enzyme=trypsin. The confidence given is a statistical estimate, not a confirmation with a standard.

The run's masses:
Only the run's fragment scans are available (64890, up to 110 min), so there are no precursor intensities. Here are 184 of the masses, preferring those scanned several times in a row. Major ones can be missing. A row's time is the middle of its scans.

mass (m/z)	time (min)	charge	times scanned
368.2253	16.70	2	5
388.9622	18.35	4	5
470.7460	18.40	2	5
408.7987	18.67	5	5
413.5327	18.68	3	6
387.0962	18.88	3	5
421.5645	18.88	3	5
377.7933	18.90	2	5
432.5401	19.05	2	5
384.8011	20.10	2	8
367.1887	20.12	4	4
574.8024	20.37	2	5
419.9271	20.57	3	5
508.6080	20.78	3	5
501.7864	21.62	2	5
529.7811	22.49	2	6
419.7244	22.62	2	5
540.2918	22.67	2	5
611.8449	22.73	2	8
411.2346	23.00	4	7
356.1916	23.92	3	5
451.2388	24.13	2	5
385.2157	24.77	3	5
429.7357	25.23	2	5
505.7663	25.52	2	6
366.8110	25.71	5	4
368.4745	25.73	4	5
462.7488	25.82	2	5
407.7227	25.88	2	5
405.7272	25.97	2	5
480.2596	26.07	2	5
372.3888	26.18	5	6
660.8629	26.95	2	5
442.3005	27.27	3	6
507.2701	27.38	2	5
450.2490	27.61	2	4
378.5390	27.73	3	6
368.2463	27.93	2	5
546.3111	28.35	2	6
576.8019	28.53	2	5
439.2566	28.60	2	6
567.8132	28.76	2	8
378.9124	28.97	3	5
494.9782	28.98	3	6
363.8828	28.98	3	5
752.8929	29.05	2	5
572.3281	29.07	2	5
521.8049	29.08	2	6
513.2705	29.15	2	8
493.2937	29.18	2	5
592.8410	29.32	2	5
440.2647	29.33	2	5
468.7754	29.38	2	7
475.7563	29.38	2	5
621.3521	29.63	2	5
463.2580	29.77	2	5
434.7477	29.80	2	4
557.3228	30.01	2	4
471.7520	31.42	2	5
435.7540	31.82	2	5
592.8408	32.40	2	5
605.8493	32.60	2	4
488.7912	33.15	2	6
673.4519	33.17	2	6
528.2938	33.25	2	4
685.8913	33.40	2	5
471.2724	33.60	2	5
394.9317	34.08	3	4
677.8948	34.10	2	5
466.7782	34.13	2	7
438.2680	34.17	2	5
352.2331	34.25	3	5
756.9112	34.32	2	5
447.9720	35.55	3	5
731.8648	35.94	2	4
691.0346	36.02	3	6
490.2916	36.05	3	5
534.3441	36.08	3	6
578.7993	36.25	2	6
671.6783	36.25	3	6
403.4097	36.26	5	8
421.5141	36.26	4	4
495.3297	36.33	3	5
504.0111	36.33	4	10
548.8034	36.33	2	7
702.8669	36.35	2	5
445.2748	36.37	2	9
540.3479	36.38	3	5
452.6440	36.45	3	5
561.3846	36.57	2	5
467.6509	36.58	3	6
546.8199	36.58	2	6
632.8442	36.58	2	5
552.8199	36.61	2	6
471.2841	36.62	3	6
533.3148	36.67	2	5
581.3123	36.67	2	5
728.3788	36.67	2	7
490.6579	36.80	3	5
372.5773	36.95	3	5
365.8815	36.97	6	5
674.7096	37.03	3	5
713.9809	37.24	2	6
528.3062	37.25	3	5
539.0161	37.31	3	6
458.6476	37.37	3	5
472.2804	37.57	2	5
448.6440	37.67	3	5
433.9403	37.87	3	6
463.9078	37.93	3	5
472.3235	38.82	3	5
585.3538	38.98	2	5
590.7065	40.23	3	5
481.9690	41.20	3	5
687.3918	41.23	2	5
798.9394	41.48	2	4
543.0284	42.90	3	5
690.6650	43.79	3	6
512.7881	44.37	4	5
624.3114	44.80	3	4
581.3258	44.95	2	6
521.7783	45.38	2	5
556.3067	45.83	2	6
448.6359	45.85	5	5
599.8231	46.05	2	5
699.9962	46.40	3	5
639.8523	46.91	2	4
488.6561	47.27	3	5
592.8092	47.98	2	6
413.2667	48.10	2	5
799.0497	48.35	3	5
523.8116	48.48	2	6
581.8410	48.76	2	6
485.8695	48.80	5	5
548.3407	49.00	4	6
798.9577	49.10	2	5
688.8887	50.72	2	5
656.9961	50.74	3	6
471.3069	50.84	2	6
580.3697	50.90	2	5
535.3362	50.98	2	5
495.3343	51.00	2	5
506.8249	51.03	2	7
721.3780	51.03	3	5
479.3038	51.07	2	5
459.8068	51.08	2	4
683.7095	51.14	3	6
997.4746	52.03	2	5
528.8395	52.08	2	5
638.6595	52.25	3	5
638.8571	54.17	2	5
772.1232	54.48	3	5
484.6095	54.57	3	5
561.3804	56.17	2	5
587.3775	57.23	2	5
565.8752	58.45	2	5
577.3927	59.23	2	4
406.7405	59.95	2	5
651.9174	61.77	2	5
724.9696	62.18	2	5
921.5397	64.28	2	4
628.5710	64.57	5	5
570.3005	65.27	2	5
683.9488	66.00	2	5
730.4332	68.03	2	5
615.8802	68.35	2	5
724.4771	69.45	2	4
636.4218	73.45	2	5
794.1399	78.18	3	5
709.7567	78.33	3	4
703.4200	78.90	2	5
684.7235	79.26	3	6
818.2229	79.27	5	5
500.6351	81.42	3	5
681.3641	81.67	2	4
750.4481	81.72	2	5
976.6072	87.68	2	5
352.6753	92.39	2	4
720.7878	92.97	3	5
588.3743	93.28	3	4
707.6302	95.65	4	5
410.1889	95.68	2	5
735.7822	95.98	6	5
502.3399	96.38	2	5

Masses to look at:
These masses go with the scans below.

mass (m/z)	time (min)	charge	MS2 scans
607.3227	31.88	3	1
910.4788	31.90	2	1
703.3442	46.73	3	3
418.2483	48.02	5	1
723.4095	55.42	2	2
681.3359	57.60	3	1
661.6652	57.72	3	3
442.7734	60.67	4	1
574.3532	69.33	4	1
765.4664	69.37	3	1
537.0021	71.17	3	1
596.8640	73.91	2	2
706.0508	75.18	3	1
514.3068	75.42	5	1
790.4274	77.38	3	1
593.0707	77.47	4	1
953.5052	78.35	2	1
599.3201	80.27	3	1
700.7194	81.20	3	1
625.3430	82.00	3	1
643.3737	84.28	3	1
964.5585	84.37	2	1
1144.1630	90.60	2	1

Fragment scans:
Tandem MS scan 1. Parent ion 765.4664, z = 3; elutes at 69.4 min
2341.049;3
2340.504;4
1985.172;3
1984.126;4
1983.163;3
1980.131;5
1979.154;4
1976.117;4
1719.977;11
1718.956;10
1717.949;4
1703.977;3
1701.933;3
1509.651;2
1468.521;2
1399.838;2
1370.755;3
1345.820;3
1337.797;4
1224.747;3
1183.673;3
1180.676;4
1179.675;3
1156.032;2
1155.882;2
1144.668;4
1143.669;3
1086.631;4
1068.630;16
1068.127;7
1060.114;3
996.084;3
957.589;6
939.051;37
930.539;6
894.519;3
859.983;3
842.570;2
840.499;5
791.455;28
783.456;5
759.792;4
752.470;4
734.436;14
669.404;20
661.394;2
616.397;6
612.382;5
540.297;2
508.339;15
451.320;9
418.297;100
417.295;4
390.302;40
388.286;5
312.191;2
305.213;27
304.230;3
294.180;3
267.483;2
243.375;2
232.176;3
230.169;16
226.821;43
Likeliest peptide: (tmtpro)-IPTIIDNK(tmtpro)GPEGK(tmtpro) (very strong, 99%)
Interpreted peaks:
b1+ 418.297
a1+ 390.302
y12++ 939.051
y5+ 791.455
tag ion 305.213
y7++ 669.404
y2+ 508.339
y4+ 734.436
y1+ 451.320
b6+ 957.589
y12-NH3++ 930.539
b3+ 616.397
y6++ 612.382
y9++ 783.456
b8++ 752.470
precursor-NH3+++ 759.792
y7+ 1337.797
internal PTI-H2O 294.180
internal PTIID 540.297
b5+ 842.570
internal PTI 312.191

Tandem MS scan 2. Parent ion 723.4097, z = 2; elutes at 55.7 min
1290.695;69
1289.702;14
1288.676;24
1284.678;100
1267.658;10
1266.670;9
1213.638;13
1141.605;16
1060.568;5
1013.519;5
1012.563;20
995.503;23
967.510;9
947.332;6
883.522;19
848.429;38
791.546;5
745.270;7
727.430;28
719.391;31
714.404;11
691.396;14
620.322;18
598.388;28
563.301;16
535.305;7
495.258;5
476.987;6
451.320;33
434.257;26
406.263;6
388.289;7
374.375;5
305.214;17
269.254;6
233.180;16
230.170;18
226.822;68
Likeliest peptide: (tmtpro)-EEGVEFK(tmtpro) (very strong, 99%)
Interpreted peaks:
b5+ 848.429
y1+ 451.320
b4+ 719.391
y2+ 598.388
y3+ 727.430
b1+ 434.257
b6+ 995.503
y6+ 1012.563
y5+ 883.522
b3+ 620.322
tag ion 305.214
b2+ 563.301
a4+ 691.396
precursor-H2O++ 714.404
a6+ 967.510
a2+ 535.305
a1+ 406.263

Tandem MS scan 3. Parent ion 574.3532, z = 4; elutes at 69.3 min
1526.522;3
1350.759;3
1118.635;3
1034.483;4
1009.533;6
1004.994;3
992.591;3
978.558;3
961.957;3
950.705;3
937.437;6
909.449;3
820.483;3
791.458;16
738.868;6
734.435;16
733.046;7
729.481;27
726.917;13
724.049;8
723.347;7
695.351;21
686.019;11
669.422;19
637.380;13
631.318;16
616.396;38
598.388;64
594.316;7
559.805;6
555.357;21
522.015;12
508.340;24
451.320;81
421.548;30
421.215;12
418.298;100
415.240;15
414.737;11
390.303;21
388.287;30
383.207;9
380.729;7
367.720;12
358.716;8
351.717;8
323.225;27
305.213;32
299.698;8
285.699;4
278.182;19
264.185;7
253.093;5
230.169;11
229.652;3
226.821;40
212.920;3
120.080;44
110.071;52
Same neutral mass as scan 1, in a different charge state and at about the same time. Shared peaks include scan 1's b1+, b3+, y1+, y2+, y4+ and y5+.
Likeliest peptide: (tmtpro)-IPTIIDNK(tmtpro)GPEGK(tmtpro) (very strong, 99%)
Interpreted peaks:
b1+ 418.298
y1+ 451.320
b3-H2O+ 598.388
b3+ 616.396
tag ion 305.213
b4+ 729.481
y2+ 508.340
a1+ 390.303
y4+ 734.435
y5+ 791.458
y3+ 637.380
y8++ 726.917
y4++ 367.720
y4-H2O++ 358.716

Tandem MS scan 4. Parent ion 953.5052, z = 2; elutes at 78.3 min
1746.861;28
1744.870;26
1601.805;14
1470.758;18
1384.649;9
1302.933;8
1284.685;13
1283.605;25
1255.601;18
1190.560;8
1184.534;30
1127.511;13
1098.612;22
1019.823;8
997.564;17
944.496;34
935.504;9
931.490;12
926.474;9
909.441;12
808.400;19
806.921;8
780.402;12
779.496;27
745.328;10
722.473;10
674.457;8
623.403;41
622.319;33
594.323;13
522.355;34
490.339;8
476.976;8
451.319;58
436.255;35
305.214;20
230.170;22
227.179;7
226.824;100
Likeliest peptide: (tmtpro)-MGEWTW(diox)GVTAK(tmtpro) (strong, 90%)
Interpreted peaks:
y1+ 451.319
y3+ 623.403
b1+ 436.255
precursor-H2O++ 944.496
y2+ 522.355
b3+ 622.319
b7+ 1184.534
y5+ 779.496
b8+ 1283.605
y7+ 1098.612
tag ion 305.214
b4+ 808.400
y10+ 1470.758
y6+ 997.564
a3+ 594.323
y8+ 1284.685
b6+ 1127.511
a4+ 780.402
b5+ 909.441
y4+ 722.473
b9+ 1384.649

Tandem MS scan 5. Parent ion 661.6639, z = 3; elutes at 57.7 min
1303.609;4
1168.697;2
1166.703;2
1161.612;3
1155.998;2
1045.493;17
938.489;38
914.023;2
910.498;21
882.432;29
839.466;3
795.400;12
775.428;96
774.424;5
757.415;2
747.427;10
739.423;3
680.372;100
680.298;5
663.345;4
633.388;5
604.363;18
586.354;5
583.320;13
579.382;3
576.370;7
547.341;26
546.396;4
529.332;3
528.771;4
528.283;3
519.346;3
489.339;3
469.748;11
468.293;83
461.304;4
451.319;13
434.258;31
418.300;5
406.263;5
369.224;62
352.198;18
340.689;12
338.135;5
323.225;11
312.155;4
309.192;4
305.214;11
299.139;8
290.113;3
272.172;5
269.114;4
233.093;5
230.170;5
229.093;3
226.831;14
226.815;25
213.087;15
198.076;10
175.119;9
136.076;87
Likeliest peptide: (tmtpro)-ELGGNYYSDPDVPPR (very strong, 99%)
Interpreted peaks:
y6+ 680.372
b5+ 775.428
imm(Y) 136.076
y4+ 468.293
y3+ 369.224
b6+ 938.489
b1+ 434.258
y8+ 882.432
b2+ 547.341
a6+ 910.498
b3+ 604.363
y3-NH3+ 352.198
y9+ 1045.493
internal DP 213.087
y5+ 583.320
y6++ 340.689
y7+ 795.400
tag ion 305.214
a5+ 747.427
y1+ 175.119
a3+ 576.370
a1+ 406.263
y2+ 272.172
b3-H2O+ 586.354
b9+ 1303.609
internal PDV 312.155
y6-NH3+ 663.345
internal GGN 229.093
b2-H2O+ 529.332
a2+ 519.346
b5-H2O+ 757.415

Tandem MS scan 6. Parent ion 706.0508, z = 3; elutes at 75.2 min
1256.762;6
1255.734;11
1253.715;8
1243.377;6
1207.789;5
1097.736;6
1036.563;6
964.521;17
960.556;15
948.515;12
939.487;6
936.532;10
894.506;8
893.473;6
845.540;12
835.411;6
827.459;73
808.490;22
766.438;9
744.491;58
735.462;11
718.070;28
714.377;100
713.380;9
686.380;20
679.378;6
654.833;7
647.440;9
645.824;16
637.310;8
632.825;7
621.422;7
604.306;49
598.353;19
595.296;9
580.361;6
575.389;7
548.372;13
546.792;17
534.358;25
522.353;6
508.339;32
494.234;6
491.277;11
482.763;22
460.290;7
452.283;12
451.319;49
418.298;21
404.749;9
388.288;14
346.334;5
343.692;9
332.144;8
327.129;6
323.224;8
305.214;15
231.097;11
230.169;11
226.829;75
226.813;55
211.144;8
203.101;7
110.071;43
Likeliest peptide: (tmtpro)-FFDLHQDTPLM(ox)K(tmtpro) (very strong, 99%)
Interpreted peaks:
b3+ 714.377
b4+ 827.459
y4-CH4SO+ 744.491
b7++ 604.306
y1+ 451.319
imm(H) 110.071
y2-CH4SO+ 534.358
y4+ 808.490
b5++ 482.763
a3+ 686.380
y2+ 598.353
b5+ 964.521
b6++ 546.792
b8-H2O++ 645.824
tag ion 305.214
b1+ 452.283
y5-CH4SO+ 845.540
y3-CH4SO+ 647.440
b7-H2O++ 595.296
y4++ 404.749
internal PL 211.144
b8++ 654.833
internal DLHQ 494.234

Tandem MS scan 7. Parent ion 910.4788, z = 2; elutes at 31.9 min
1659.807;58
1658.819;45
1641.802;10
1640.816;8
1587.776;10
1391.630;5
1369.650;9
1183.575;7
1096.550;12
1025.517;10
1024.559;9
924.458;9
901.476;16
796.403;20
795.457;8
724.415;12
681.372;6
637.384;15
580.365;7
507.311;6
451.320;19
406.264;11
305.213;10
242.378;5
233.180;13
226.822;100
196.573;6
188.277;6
Likeliest peptide: (tmtpro)-TTSSDQTASGEK(tmtpro) (very strong, 99%)
Interpreted peaks:
b5+ 796.403
y1+ 451.320
precursor-H2O++ 901.476
y3+ 637.384
y4+ 724.415
b8+ 1096.550
b1+ 406.264
b7+ 1025.517
tag ion 305.213
y7+ 1024.559
b11+ 1369.650
b6+ 924.458
y5+ 795.457
b9+ 1183.575
y2+ 580.365
b4+ 681.372
b2+ 507.311

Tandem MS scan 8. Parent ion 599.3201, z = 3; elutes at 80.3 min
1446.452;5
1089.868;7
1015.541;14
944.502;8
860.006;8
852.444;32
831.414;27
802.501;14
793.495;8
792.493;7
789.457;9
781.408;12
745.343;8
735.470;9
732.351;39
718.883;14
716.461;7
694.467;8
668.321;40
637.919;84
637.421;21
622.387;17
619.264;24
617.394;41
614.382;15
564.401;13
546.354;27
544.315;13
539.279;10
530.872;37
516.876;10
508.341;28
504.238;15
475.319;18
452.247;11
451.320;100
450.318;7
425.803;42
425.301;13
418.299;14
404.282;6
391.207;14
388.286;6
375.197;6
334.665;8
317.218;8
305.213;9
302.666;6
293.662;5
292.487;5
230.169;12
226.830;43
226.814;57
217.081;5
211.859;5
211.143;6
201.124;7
Likeliest peptide: (tmtpro)-M(ox)SEIAIVLDEAER (very strong, 99%)
Interpreted peaks:
b3+ 668.321
y6+ 732.351
b5+ 852.444
y7+ 831.414
y5+ 619.264
y4+ 504.238
y9+ 1015.541
b4+ 781.408
b1+ 452.247
b2+ 539.279
tag ion 305.213
y8+ 944.502
y3+ 375.197

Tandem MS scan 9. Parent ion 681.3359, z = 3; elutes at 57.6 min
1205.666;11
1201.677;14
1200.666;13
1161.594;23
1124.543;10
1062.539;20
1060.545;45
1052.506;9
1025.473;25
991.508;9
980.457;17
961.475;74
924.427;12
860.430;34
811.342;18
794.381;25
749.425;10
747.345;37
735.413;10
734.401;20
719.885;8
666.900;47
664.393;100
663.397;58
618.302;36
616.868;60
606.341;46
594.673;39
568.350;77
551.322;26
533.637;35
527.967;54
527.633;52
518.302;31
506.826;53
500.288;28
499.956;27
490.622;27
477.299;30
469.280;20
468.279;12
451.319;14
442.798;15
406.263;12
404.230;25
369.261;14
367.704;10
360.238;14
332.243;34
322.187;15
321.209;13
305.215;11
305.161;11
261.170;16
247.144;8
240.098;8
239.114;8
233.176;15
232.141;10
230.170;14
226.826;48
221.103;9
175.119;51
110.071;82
Likeliest peptide: (tmtpro)-TAEQQEAWQAYAEGR (strong, 90%)
Interpreted peaks:
y1+ 175.119
b3+ 606.341
b2+ 477.299
y7+ 794.381
b7+ 1062.539
b4+ 734.401
y8+ 980.457
b1+ 406.263
tag ion 305.215
y2+ 232.141
b6+ 991.508
Looks chimeric with: (tmtpro)-K(tmtpro)FQYGQHTVTLETGM(ox)MAR (4+, m/z 681.36): y7+ 811.342, y8+ 924.427, y9+ 1025.473, y10+ 1124.543

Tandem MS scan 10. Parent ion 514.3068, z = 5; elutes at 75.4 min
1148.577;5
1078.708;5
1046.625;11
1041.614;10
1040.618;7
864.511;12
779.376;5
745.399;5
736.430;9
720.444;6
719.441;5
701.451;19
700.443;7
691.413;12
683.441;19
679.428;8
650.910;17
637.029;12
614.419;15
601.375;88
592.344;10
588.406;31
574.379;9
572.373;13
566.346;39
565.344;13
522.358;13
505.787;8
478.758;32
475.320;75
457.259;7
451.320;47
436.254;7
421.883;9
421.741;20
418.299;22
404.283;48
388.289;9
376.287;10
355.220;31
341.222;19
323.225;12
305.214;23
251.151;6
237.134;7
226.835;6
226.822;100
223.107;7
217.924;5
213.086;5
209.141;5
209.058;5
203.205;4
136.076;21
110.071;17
Likeliest peptide: no confident match

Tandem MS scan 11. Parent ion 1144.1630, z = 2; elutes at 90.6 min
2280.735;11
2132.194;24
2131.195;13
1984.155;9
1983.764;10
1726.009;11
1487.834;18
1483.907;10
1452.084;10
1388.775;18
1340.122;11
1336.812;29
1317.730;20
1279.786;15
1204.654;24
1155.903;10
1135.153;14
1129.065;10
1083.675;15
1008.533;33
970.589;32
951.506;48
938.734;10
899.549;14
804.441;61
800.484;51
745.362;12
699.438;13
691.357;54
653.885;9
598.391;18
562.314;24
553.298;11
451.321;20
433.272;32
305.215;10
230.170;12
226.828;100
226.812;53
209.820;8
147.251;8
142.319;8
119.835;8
Likeliest peptide: (tmtpro)-QEEIFGPVLAVTTFK(tmtpro) (very strong, 99%)
Interpreted peaks:
b4+ 804.441
b3+ 691.357
y4+ 800.484
b5+ 951.506
b6+ 1008.533
b1+ 433.272
y6+ 970.589
y10+ 1336.812
b2+ 562.314
b8+ 1204.654
y1+ 451.321
b9+ 1317.730
y2+ 598.391
b10+ 1388.775
b11+ 1487.834
y9+ 1279.786
y7+ 1083.675
precursor-H2O++ 1135.153
y5+ 899.549
y3+ 699.438
y13+ 1726.009
tag ion 305.215

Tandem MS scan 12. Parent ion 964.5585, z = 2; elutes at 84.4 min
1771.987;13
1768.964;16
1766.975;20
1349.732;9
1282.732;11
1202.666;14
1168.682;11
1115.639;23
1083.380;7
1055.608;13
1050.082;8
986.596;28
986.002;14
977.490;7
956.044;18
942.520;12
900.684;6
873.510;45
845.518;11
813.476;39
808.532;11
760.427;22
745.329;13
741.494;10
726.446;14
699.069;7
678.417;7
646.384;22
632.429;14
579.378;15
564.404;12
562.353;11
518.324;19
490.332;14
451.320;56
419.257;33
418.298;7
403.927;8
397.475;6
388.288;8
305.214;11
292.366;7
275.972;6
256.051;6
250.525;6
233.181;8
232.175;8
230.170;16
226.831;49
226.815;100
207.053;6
Likeliest peptide: (tmtpro)-NVQNLLESFQK(tmtpro) (very strong, 99%)
Interpreted peaks:
y1+ 451.320
b5+ 873.510
y4+ 813.476
b1+ 419.257
b6+ 986.596
b7+ 1115.639
b4+ 760.427
b3+ 646.384
b2+ 518.324
precursor-NH3++ 956.044
y2+ 579.378
a2+ 490.332
y3+ 726.446
b8+ 1202.666
y6+ 1055.608
y5+ 942.520
tag ion 305.214
y7+ 1168.682
y2-NH3+ 562.353
y8+ 1282.732
a5+ 845.518
b9+ 1349.732

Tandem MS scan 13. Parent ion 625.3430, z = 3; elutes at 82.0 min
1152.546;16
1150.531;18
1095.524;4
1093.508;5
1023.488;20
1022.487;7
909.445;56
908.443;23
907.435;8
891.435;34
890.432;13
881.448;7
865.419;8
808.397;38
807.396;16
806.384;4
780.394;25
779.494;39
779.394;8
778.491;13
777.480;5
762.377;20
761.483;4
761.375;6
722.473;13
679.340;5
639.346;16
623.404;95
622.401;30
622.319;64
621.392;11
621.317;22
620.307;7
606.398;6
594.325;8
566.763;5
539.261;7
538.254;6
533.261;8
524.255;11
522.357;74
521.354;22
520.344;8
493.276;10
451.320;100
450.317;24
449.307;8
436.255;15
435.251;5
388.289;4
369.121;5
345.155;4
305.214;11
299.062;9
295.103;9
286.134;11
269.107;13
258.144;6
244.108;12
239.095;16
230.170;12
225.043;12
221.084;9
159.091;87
Against scan 4, this peptide measures about 31.99 Da lighter. Shared peaks include scan 4's b3+, b4+, b5+, y1+, y2+, y3+, y4+ and y5+. Shifted by that mass: that scan's b6+ to 1095.524, b7+ to 1152.546.
Likeliest peptide: (tmtpro)-MGEWTWGVTAK(tmtpro) (very strong, 99%)
Interpreted peaks:
y1+ 451.320
y3+ 623.404
imm(W) 159.091
y2+ 522.357
b3+ 622.319
b5+ 909.445
y5+ 779.494
b4+ 808.397
b5-H2O+ 891.435
b7+ 1152.546
b1+ 436.255
y4+ 722.473
internal WG 244.108
tag ion 305.214
b2+ 493.276
a3+ 594.325
a5+ 881.448
internal GVT 258.144
y5-H2O+ 761.483
b6+ 1095.524
internal TWG 345.155

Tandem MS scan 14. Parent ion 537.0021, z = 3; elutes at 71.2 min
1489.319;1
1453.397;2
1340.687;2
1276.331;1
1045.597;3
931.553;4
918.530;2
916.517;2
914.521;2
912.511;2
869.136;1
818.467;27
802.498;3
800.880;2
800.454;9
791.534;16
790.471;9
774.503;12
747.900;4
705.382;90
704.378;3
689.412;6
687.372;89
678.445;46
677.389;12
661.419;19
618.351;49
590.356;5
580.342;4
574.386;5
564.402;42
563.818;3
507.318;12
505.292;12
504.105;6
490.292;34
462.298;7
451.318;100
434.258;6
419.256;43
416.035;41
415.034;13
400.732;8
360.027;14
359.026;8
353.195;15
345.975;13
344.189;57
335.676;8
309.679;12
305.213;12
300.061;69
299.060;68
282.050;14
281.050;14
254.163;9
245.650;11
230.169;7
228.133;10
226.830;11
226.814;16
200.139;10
Likeliest peptide: (tmtpro)-NAQSILNLK(tmtpro) (very strong, 99%)
Interpreted peaks:
y1+ 451.318
b4+ 705.382
b4-H2O+ 687.372
b3+ 618.351
y3+ 678.445
b1+ 419.256
y2+ 564.402
b2+ 490.292
b5+ 818.467
y3-NH3+ 661.419
y4+ 791.534
tag ion 305.213
y4-NH3+ 774.503
a4+ 677.389
internal LN-CO 200.139
internal LN 228.133
a5+ 790.471
b5-H2O+ 800.454
a2+ 462.298
a3+ 590.356
b6+ 931.553
b7+ 1045.597
b6-NH3+ 914.521

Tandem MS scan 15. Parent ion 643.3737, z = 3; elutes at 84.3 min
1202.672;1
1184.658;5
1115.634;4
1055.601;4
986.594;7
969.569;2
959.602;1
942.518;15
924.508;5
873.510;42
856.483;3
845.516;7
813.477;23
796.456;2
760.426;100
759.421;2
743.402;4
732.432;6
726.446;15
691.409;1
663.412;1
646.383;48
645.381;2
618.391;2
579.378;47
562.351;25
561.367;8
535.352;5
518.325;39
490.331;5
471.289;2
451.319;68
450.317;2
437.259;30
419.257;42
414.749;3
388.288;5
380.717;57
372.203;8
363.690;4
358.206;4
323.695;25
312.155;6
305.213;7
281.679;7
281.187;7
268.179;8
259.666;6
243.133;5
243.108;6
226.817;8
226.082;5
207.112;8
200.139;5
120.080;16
Same neutral mass as scan 12, in a different charge state and at about the same time. The peaks in common include that scan's b7+, b8+, y1+, y2+, y3+, y4+, y5+ and y6+.
Likeliest peptide: (tmtpro)-NVQNLLESFQK(tmtpro) (very strong, 99%)
Interpreted peaks:
b4+ 760.426
y1+ 451.319
b3+ 646.383
y2+ 579.378
b5+ 873.510
b1+ 419.257
b2+ 518.325
y2-NH3+ 562.351
y4+ 813.477
imm(F) 120.080
y3+ 726.446
y5+ 942.518
y2-H2O+ 561.367
tag ion 305.213
y2-NH3++ 281.679
b6+ 986.594
a5+ 845.516
a4+ 732.432
internal QN 243.108
a2+ 490.331
internal LE 243.133
b8-H2O+ 1184.658
y5-H2O+ 924.508
b4-NH3+ 743.402
y6+ 1055.601
b7+ 1115.634
b5-NH3+ 856.483
a3+ 618.391
y4-NH3+ 796.456
b6-NH3+ 969.569
b8+ 1202.672

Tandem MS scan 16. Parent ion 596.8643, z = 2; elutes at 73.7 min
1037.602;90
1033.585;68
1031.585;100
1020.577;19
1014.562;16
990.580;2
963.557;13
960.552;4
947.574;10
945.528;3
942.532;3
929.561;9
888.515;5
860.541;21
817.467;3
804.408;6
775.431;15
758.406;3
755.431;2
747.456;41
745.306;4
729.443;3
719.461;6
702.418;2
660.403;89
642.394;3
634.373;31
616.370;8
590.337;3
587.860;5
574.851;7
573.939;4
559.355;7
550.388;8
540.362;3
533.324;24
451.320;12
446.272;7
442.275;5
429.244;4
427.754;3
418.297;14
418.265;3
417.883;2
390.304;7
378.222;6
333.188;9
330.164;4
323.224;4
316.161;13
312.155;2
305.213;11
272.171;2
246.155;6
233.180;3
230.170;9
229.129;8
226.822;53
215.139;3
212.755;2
Likeliest peptide: (tmtpro)-LDTLLSAR (very strong, 99%)
Interpreted peaks:
y6+ 660.403
b4+ 747.456
b3+ 634.373
b2+ 533.324
b5+ 860.541
y7+ 775.431
b1+ 418.297
y3-NH3+ 316.161
tag ion 305.213
b6+ 947.574
b6-H2O+ 929.561
y3+ 333.188
y2-NH3+ 229.129
a1+ 390.304
y5+ 559.355
y4+ 446.272
a4+ 719.461
y2+ 246.155
precursor-H2O++ 587.860
y4-NH3+ 429.244
internal DTL 330.164
b4-H2O+ 729.443
y6-H2O+ 642.394
y7-NH3+ 758.406
internal TL 215.139
internal DTL-H2O 312.155

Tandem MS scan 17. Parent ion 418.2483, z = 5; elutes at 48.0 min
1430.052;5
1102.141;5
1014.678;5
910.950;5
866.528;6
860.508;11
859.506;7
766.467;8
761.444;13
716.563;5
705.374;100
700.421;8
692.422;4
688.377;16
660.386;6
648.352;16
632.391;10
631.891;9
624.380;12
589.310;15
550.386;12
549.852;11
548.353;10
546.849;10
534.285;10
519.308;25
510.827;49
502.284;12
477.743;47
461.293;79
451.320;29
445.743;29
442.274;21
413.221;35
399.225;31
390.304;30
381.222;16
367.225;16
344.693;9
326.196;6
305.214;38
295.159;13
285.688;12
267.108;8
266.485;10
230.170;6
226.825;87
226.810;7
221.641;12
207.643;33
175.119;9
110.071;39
Likeliest peptide: (tmtpro)-HM(ox)VHELVSNLRK(tmtpro) (very strong, 99%)
Interpreted peaks:
y5++ 461.293
y6++ 510.827
b5++ 477.743
imm(H) 110.071
tag ion 305.214
b4++ 413.221
y1+ 451.320
b1+ 442.274
b3+ 688.377
b2+ 589.310
b2++ 295.159
b1++ 221.641
b3-CH4SO+ 624.380
y8++ 13C 632.391
b6++ 534.285
y8++ 631.891
b3++ 344.693
y9++ 700.421
a3+ 660.386

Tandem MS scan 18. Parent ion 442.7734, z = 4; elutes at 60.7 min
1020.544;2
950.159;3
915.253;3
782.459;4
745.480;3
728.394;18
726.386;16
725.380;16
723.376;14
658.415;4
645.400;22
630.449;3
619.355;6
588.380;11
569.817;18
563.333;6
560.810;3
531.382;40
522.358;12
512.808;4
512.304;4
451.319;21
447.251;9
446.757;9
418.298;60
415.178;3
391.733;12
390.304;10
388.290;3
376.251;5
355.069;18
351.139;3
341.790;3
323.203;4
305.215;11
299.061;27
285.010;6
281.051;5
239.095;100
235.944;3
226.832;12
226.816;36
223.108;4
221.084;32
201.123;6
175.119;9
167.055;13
Likeliest peptide: (tmtpro)-LLVDIQHGHK(tmtpro) (very strong, 99%)
Interpreted peaks:
b1+ 418.298
b2+ 531.382
y3+ 645.400
y1+ 451.319
y7++ 569.817
y4++ 391.733
tag ion 305.215
y2+ 588.380
a1+ 390.304
y5-NH3++ 447.251
y8++ 619.355
y4+ 782.459
y6++ 13C 512.808
y3++ 323.203
y6++ 512.304
b4+ 745.480
b3+ 630.449
y7-H2O++ 560.810

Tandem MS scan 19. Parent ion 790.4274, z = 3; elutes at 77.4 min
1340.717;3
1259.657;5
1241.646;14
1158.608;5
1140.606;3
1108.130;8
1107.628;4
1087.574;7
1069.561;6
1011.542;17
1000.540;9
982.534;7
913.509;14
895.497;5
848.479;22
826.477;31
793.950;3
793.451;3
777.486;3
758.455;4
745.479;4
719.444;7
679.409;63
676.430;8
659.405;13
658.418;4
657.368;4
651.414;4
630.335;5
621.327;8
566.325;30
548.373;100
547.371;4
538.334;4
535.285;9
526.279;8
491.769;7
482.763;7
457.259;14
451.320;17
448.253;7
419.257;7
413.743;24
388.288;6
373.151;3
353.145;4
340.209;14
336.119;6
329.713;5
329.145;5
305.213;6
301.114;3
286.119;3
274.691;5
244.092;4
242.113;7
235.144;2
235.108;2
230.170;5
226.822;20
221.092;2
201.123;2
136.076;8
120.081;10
Likeliest peptide: (tmtpro)-NFIFSSSATVYGDQPK(tmtpro) (very strong, 99%)
Interpreted peaks:
y2+ 548.373
b3+ 679.409
b4+ 826.477
b2+ 566.325
y5+ 848.479
y1+ 451.320
y6+ 1011.542
b5+ 913.509
b9-H2O+ 1241.646
y3-NH3+ 659.405
imm(F) 120.081
b6+ 1000.540
imm(Y) 136.076
y3+ 676.430
b1+ 419.257
b6-H2O+ 982.534
b7+ 1087.574
tag ion 305.213
b7-H2O+ 1069.561
internal YGD 336.119
y2++ 274.691
b8+ 1158.608
b9+ 1259.657
b5-H2O+ 895.497
y3-H2O+ 658.418
a3+ 651.414
internal DQ 244.092
a2+ 538.334
b10-H2O+ 1340.717
b8-H2O+ 1140.606
internal GDQ 301.114
internal TV 201.123
internal FS 235.108
internal YG 221.092

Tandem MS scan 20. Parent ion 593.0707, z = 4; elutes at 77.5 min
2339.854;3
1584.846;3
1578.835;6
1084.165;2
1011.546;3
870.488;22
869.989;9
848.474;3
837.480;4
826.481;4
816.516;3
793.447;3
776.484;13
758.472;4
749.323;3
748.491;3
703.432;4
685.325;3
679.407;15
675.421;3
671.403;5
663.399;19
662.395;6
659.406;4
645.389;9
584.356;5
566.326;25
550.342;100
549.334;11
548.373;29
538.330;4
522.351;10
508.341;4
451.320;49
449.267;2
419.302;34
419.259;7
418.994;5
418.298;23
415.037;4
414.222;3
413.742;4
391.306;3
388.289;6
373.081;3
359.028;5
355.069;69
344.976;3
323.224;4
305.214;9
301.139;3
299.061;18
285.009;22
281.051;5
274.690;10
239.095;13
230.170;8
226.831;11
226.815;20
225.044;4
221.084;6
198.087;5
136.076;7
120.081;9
Same neutral mass as scan 19, in a different charge state and at about the same time. Shared peaks include that scan's b2+, b3+, b4+, y1+, y2+, y2++, y5+ and y6+.
Likeliest peptide: (tmtpro)-NFIFSSSATVYGDQPK(tmtpro) (very strong, 99%)
Interpreted peaks:
y1+ 451.320
y2+ 548.373
b2+ 566.326
b3+ 679.407
y2++ 274.690
tag ion 305.214
imm(F) 120.081
imm(Y) 136.076
b1+ 419.259
a2+ 538.330
b4+ 826.481
y3-NH3+ 659.406
y6+ 1011.546
y5+ 848.474

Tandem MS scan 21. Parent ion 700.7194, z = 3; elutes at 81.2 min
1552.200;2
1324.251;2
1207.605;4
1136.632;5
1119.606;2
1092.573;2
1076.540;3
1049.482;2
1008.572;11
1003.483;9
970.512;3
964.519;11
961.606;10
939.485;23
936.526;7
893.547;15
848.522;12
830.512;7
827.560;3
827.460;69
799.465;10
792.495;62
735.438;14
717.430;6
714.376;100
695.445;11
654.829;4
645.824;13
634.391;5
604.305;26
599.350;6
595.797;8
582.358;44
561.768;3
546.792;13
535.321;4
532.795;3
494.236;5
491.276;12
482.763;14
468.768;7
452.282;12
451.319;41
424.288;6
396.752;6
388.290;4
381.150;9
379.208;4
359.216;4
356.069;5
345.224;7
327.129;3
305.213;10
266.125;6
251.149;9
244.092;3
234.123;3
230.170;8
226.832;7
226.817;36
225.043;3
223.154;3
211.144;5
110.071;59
Compared with scan 6, this peptide measures about 15.99 Da lighter. Recurring here: scan 6's b3+, b4+, b5+, b5++, b6++, b7++, b8++ and y1+. Moved by the same mass, divided by the ion's charge: that scan's y2+ to 582.358, y4+ to 792.495, y4++ to 396.752.
Likeliest peptide: (tmtpro)-FFDLHQDTPLMK(tmtpro) (very strong, 99%)
Interpreted peaks:
b3+ 714.376
b4+ 827.460
y4+ 792.495
imm(H) 110.071
y2+ 582.358
y1+ 451.319
b7++ 604.305
y5+ 893.547
b5++ 482.763
b6++ 546.792
b8-H2O++ 645.824
b1+ 452.282
y6+ 1008.572
b5+ 964.519
y3+ 695.445
a4+ 799.465
tag ion 305.213
internal LH 251.149
internal HQD 381.150
b7-NH3++ 595.797
a5+ 936.526
y4++ 396.752
a1+ 424.288
b2+ 599.350
internal HQ 266.125
y7+ 1136.632
internal DLHQ 494.236
internal PL 211.144
b8++ 654.829
b7+ 1207.605
internal LHQ 379.208
internal QD 244.092
internal LH-CO 223.154
y7-NH3+ 1119.606
b6+ 1092.573
Looks chimeric with: (tmtpro)-MVVTLIHPIAM(ox)DDGLR (3+, m/z 701.05): y3+ 345.224, b2+ 535.321, b3+ 634.391, b4+ 735.438, b5+ 848.522, b6+ 961.606, y9+ 1003.483

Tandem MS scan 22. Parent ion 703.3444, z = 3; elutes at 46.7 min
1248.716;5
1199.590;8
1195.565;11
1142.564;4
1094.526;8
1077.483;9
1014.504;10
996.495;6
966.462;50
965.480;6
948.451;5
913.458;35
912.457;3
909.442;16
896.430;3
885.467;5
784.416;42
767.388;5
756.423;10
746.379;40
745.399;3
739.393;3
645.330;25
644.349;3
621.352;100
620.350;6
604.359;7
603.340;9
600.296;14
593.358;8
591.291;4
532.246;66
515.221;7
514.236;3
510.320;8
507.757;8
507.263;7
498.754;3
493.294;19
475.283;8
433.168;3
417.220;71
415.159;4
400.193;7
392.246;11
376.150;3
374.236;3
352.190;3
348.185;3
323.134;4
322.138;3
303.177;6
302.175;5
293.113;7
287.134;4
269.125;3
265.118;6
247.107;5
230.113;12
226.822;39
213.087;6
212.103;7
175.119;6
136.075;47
Likeliest peptide: (tmtpro)-STQYETQGYTIN(deam)NAGR (very strong, 99%)
Interpreted peaks:
b3+ 621.352
y4+ 417.220
y5+ 532.246
y9+ 966.462
imm(Y) 136.075
b4+ 784.416
y7+ 746.379
b5+ 913.458
y6+ 645.330
b2+ 493.294
y8+ 909.442
internal TQ 230.113
b1+ 392.246
y11+ 1195.565
b6+ 1014.504
a4+ 756.423
b3-H2O+ 603.340
a3+ 593.358
y10+ 1094.526
b2-H2O+ 475.283
b8+ 1199.590
internal YE 293.113
y5-NH3+ 515.221
internal TQ-H2O 212.103
y4-NH3+ 400.193
b6-H2O+ 996.495
y1+ 175.119
internal YT 265.118
y3+ 303.177
y9-H2O+ 948.451
b4-NH3+ 767.388
a5+ 885.467
internal YT-H2O 247.107
internal TQG 287.134
b7+ 1142.564
internal GYT 322.138
internal TQG-H2O 269.125
b5-NH3+ 896.430

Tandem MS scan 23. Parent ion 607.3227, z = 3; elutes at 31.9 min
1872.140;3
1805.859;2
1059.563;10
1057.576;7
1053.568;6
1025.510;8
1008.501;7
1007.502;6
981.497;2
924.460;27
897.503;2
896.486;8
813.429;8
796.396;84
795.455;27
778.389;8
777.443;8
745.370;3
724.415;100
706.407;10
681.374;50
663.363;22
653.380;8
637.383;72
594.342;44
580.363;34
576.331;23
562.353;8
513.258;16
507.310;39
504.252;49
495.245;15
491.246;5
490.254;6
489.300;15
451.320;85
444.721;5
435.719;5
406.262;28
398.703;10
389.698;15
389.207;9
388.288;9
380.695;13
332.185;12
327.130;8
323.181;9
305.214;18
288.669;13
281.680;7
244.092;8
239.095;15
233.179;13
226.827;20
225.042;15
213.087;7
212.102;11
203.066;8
The same neutral mass as scan 7, in a different charge state and at about the same time. Recurring here: that scan's b5+, b6+, b7+, y1+, y2+, y3+, y4+ and y5+.
Likeliest peptide: (tmtpro)-TTSSDQTASGEK(tmtpro) (very strong, 99%)
Interpreted peaks:
y4+ 724.415
y1+ 451.320
b5+ 796.396
y3+ 637.383
b4+ 681.374
b3+ 594.342
b2+ 507.310
y2+ 580.363
b1+ 406.262
b6+ 924.460
y5+ 795.455
b3-H2O+ 576.331
b4-H2O+ 663.363
tag ion 305.214
b2-H2O+ 489.300
y4-H2O+ 706.407
b7+ 1025.510
y2-H2O+ 562.353
internal SD 203.066
internal DQ 244.092
b5-H2O+ 778.389
y5-H2O+ 777.443
a4+ 653.380
y2-H2O++ 281.680
b7-H2O+ 13C 1008.501
b7-H2O+ 1007.502

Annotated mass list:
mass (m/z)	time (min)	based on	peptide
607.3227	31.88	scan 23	(tmtpro)-TTSSDQTASGEK(tmtpro)
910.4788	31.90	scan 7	(tmtpro)-TTSSDQTASGEK(tmtpro)
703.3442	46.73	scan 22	(tmtpro)-STQYETQGYTIN(deam)NAGR
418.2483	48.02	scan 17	(tmtpro)-HM(ox)VHELVSNLRK(tmtpro)
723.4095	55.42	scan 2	(tmtpro)-EEGVEFK(tmtpro)
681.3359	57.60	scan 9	(tmtpro)-TAEQQEAWQAYAEGR
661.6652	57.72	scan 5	(tmtpro)-ELGGNYYSDPDVPPR
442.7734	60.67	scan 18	(tmtpro)-LLVDIQHGHK(tmtpro)
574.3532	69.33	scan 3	(tmtpro)-IPTIIDNK(tmtpro)GPEGK(tmtpro)
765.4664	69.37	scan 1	(tmtpro)-IPTIIDNK(tmtpro)GPEGK(tmtpro)
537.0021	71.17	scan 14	(tmtpro)-NAQSILNLK(tmtpro)
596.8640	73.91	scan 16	(tmtpro)-LDTLLSAR
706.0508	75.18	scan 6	(tmtpro)-FFDLHQDTPLM(ox)K(tmtpro)
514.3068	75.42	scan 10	unknown
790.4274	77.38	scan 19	(tmtpro)-NFIFSSSATVYGDQPK(tmtpro)
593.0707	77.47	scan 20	(tmtpro)-NFIFSSSATVYGDQPK(tmtpro)
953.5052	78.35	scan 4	(tmtpro)-MGEWTW(diox)GVTAK(tmtpro)
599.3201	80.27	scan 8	(tmtpro)-M(ox)SEIAIVLDEAER
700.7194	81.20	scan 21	(tmtpro)-FFDLHQDTPLMK(tmtpro)
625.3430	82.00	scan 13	(tmtpro)-MGEWTWGVTAK(tmtpro)
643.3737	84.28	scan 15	(tmtpro)-NVQNLLESFQK(tmtpro)
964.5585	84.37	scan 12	(tmtpro)-NVQNLLESFQK(tmtpro)
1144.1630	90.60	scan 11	(tmtpro)-QEEIFGPVLAVTTFK(tmtpro)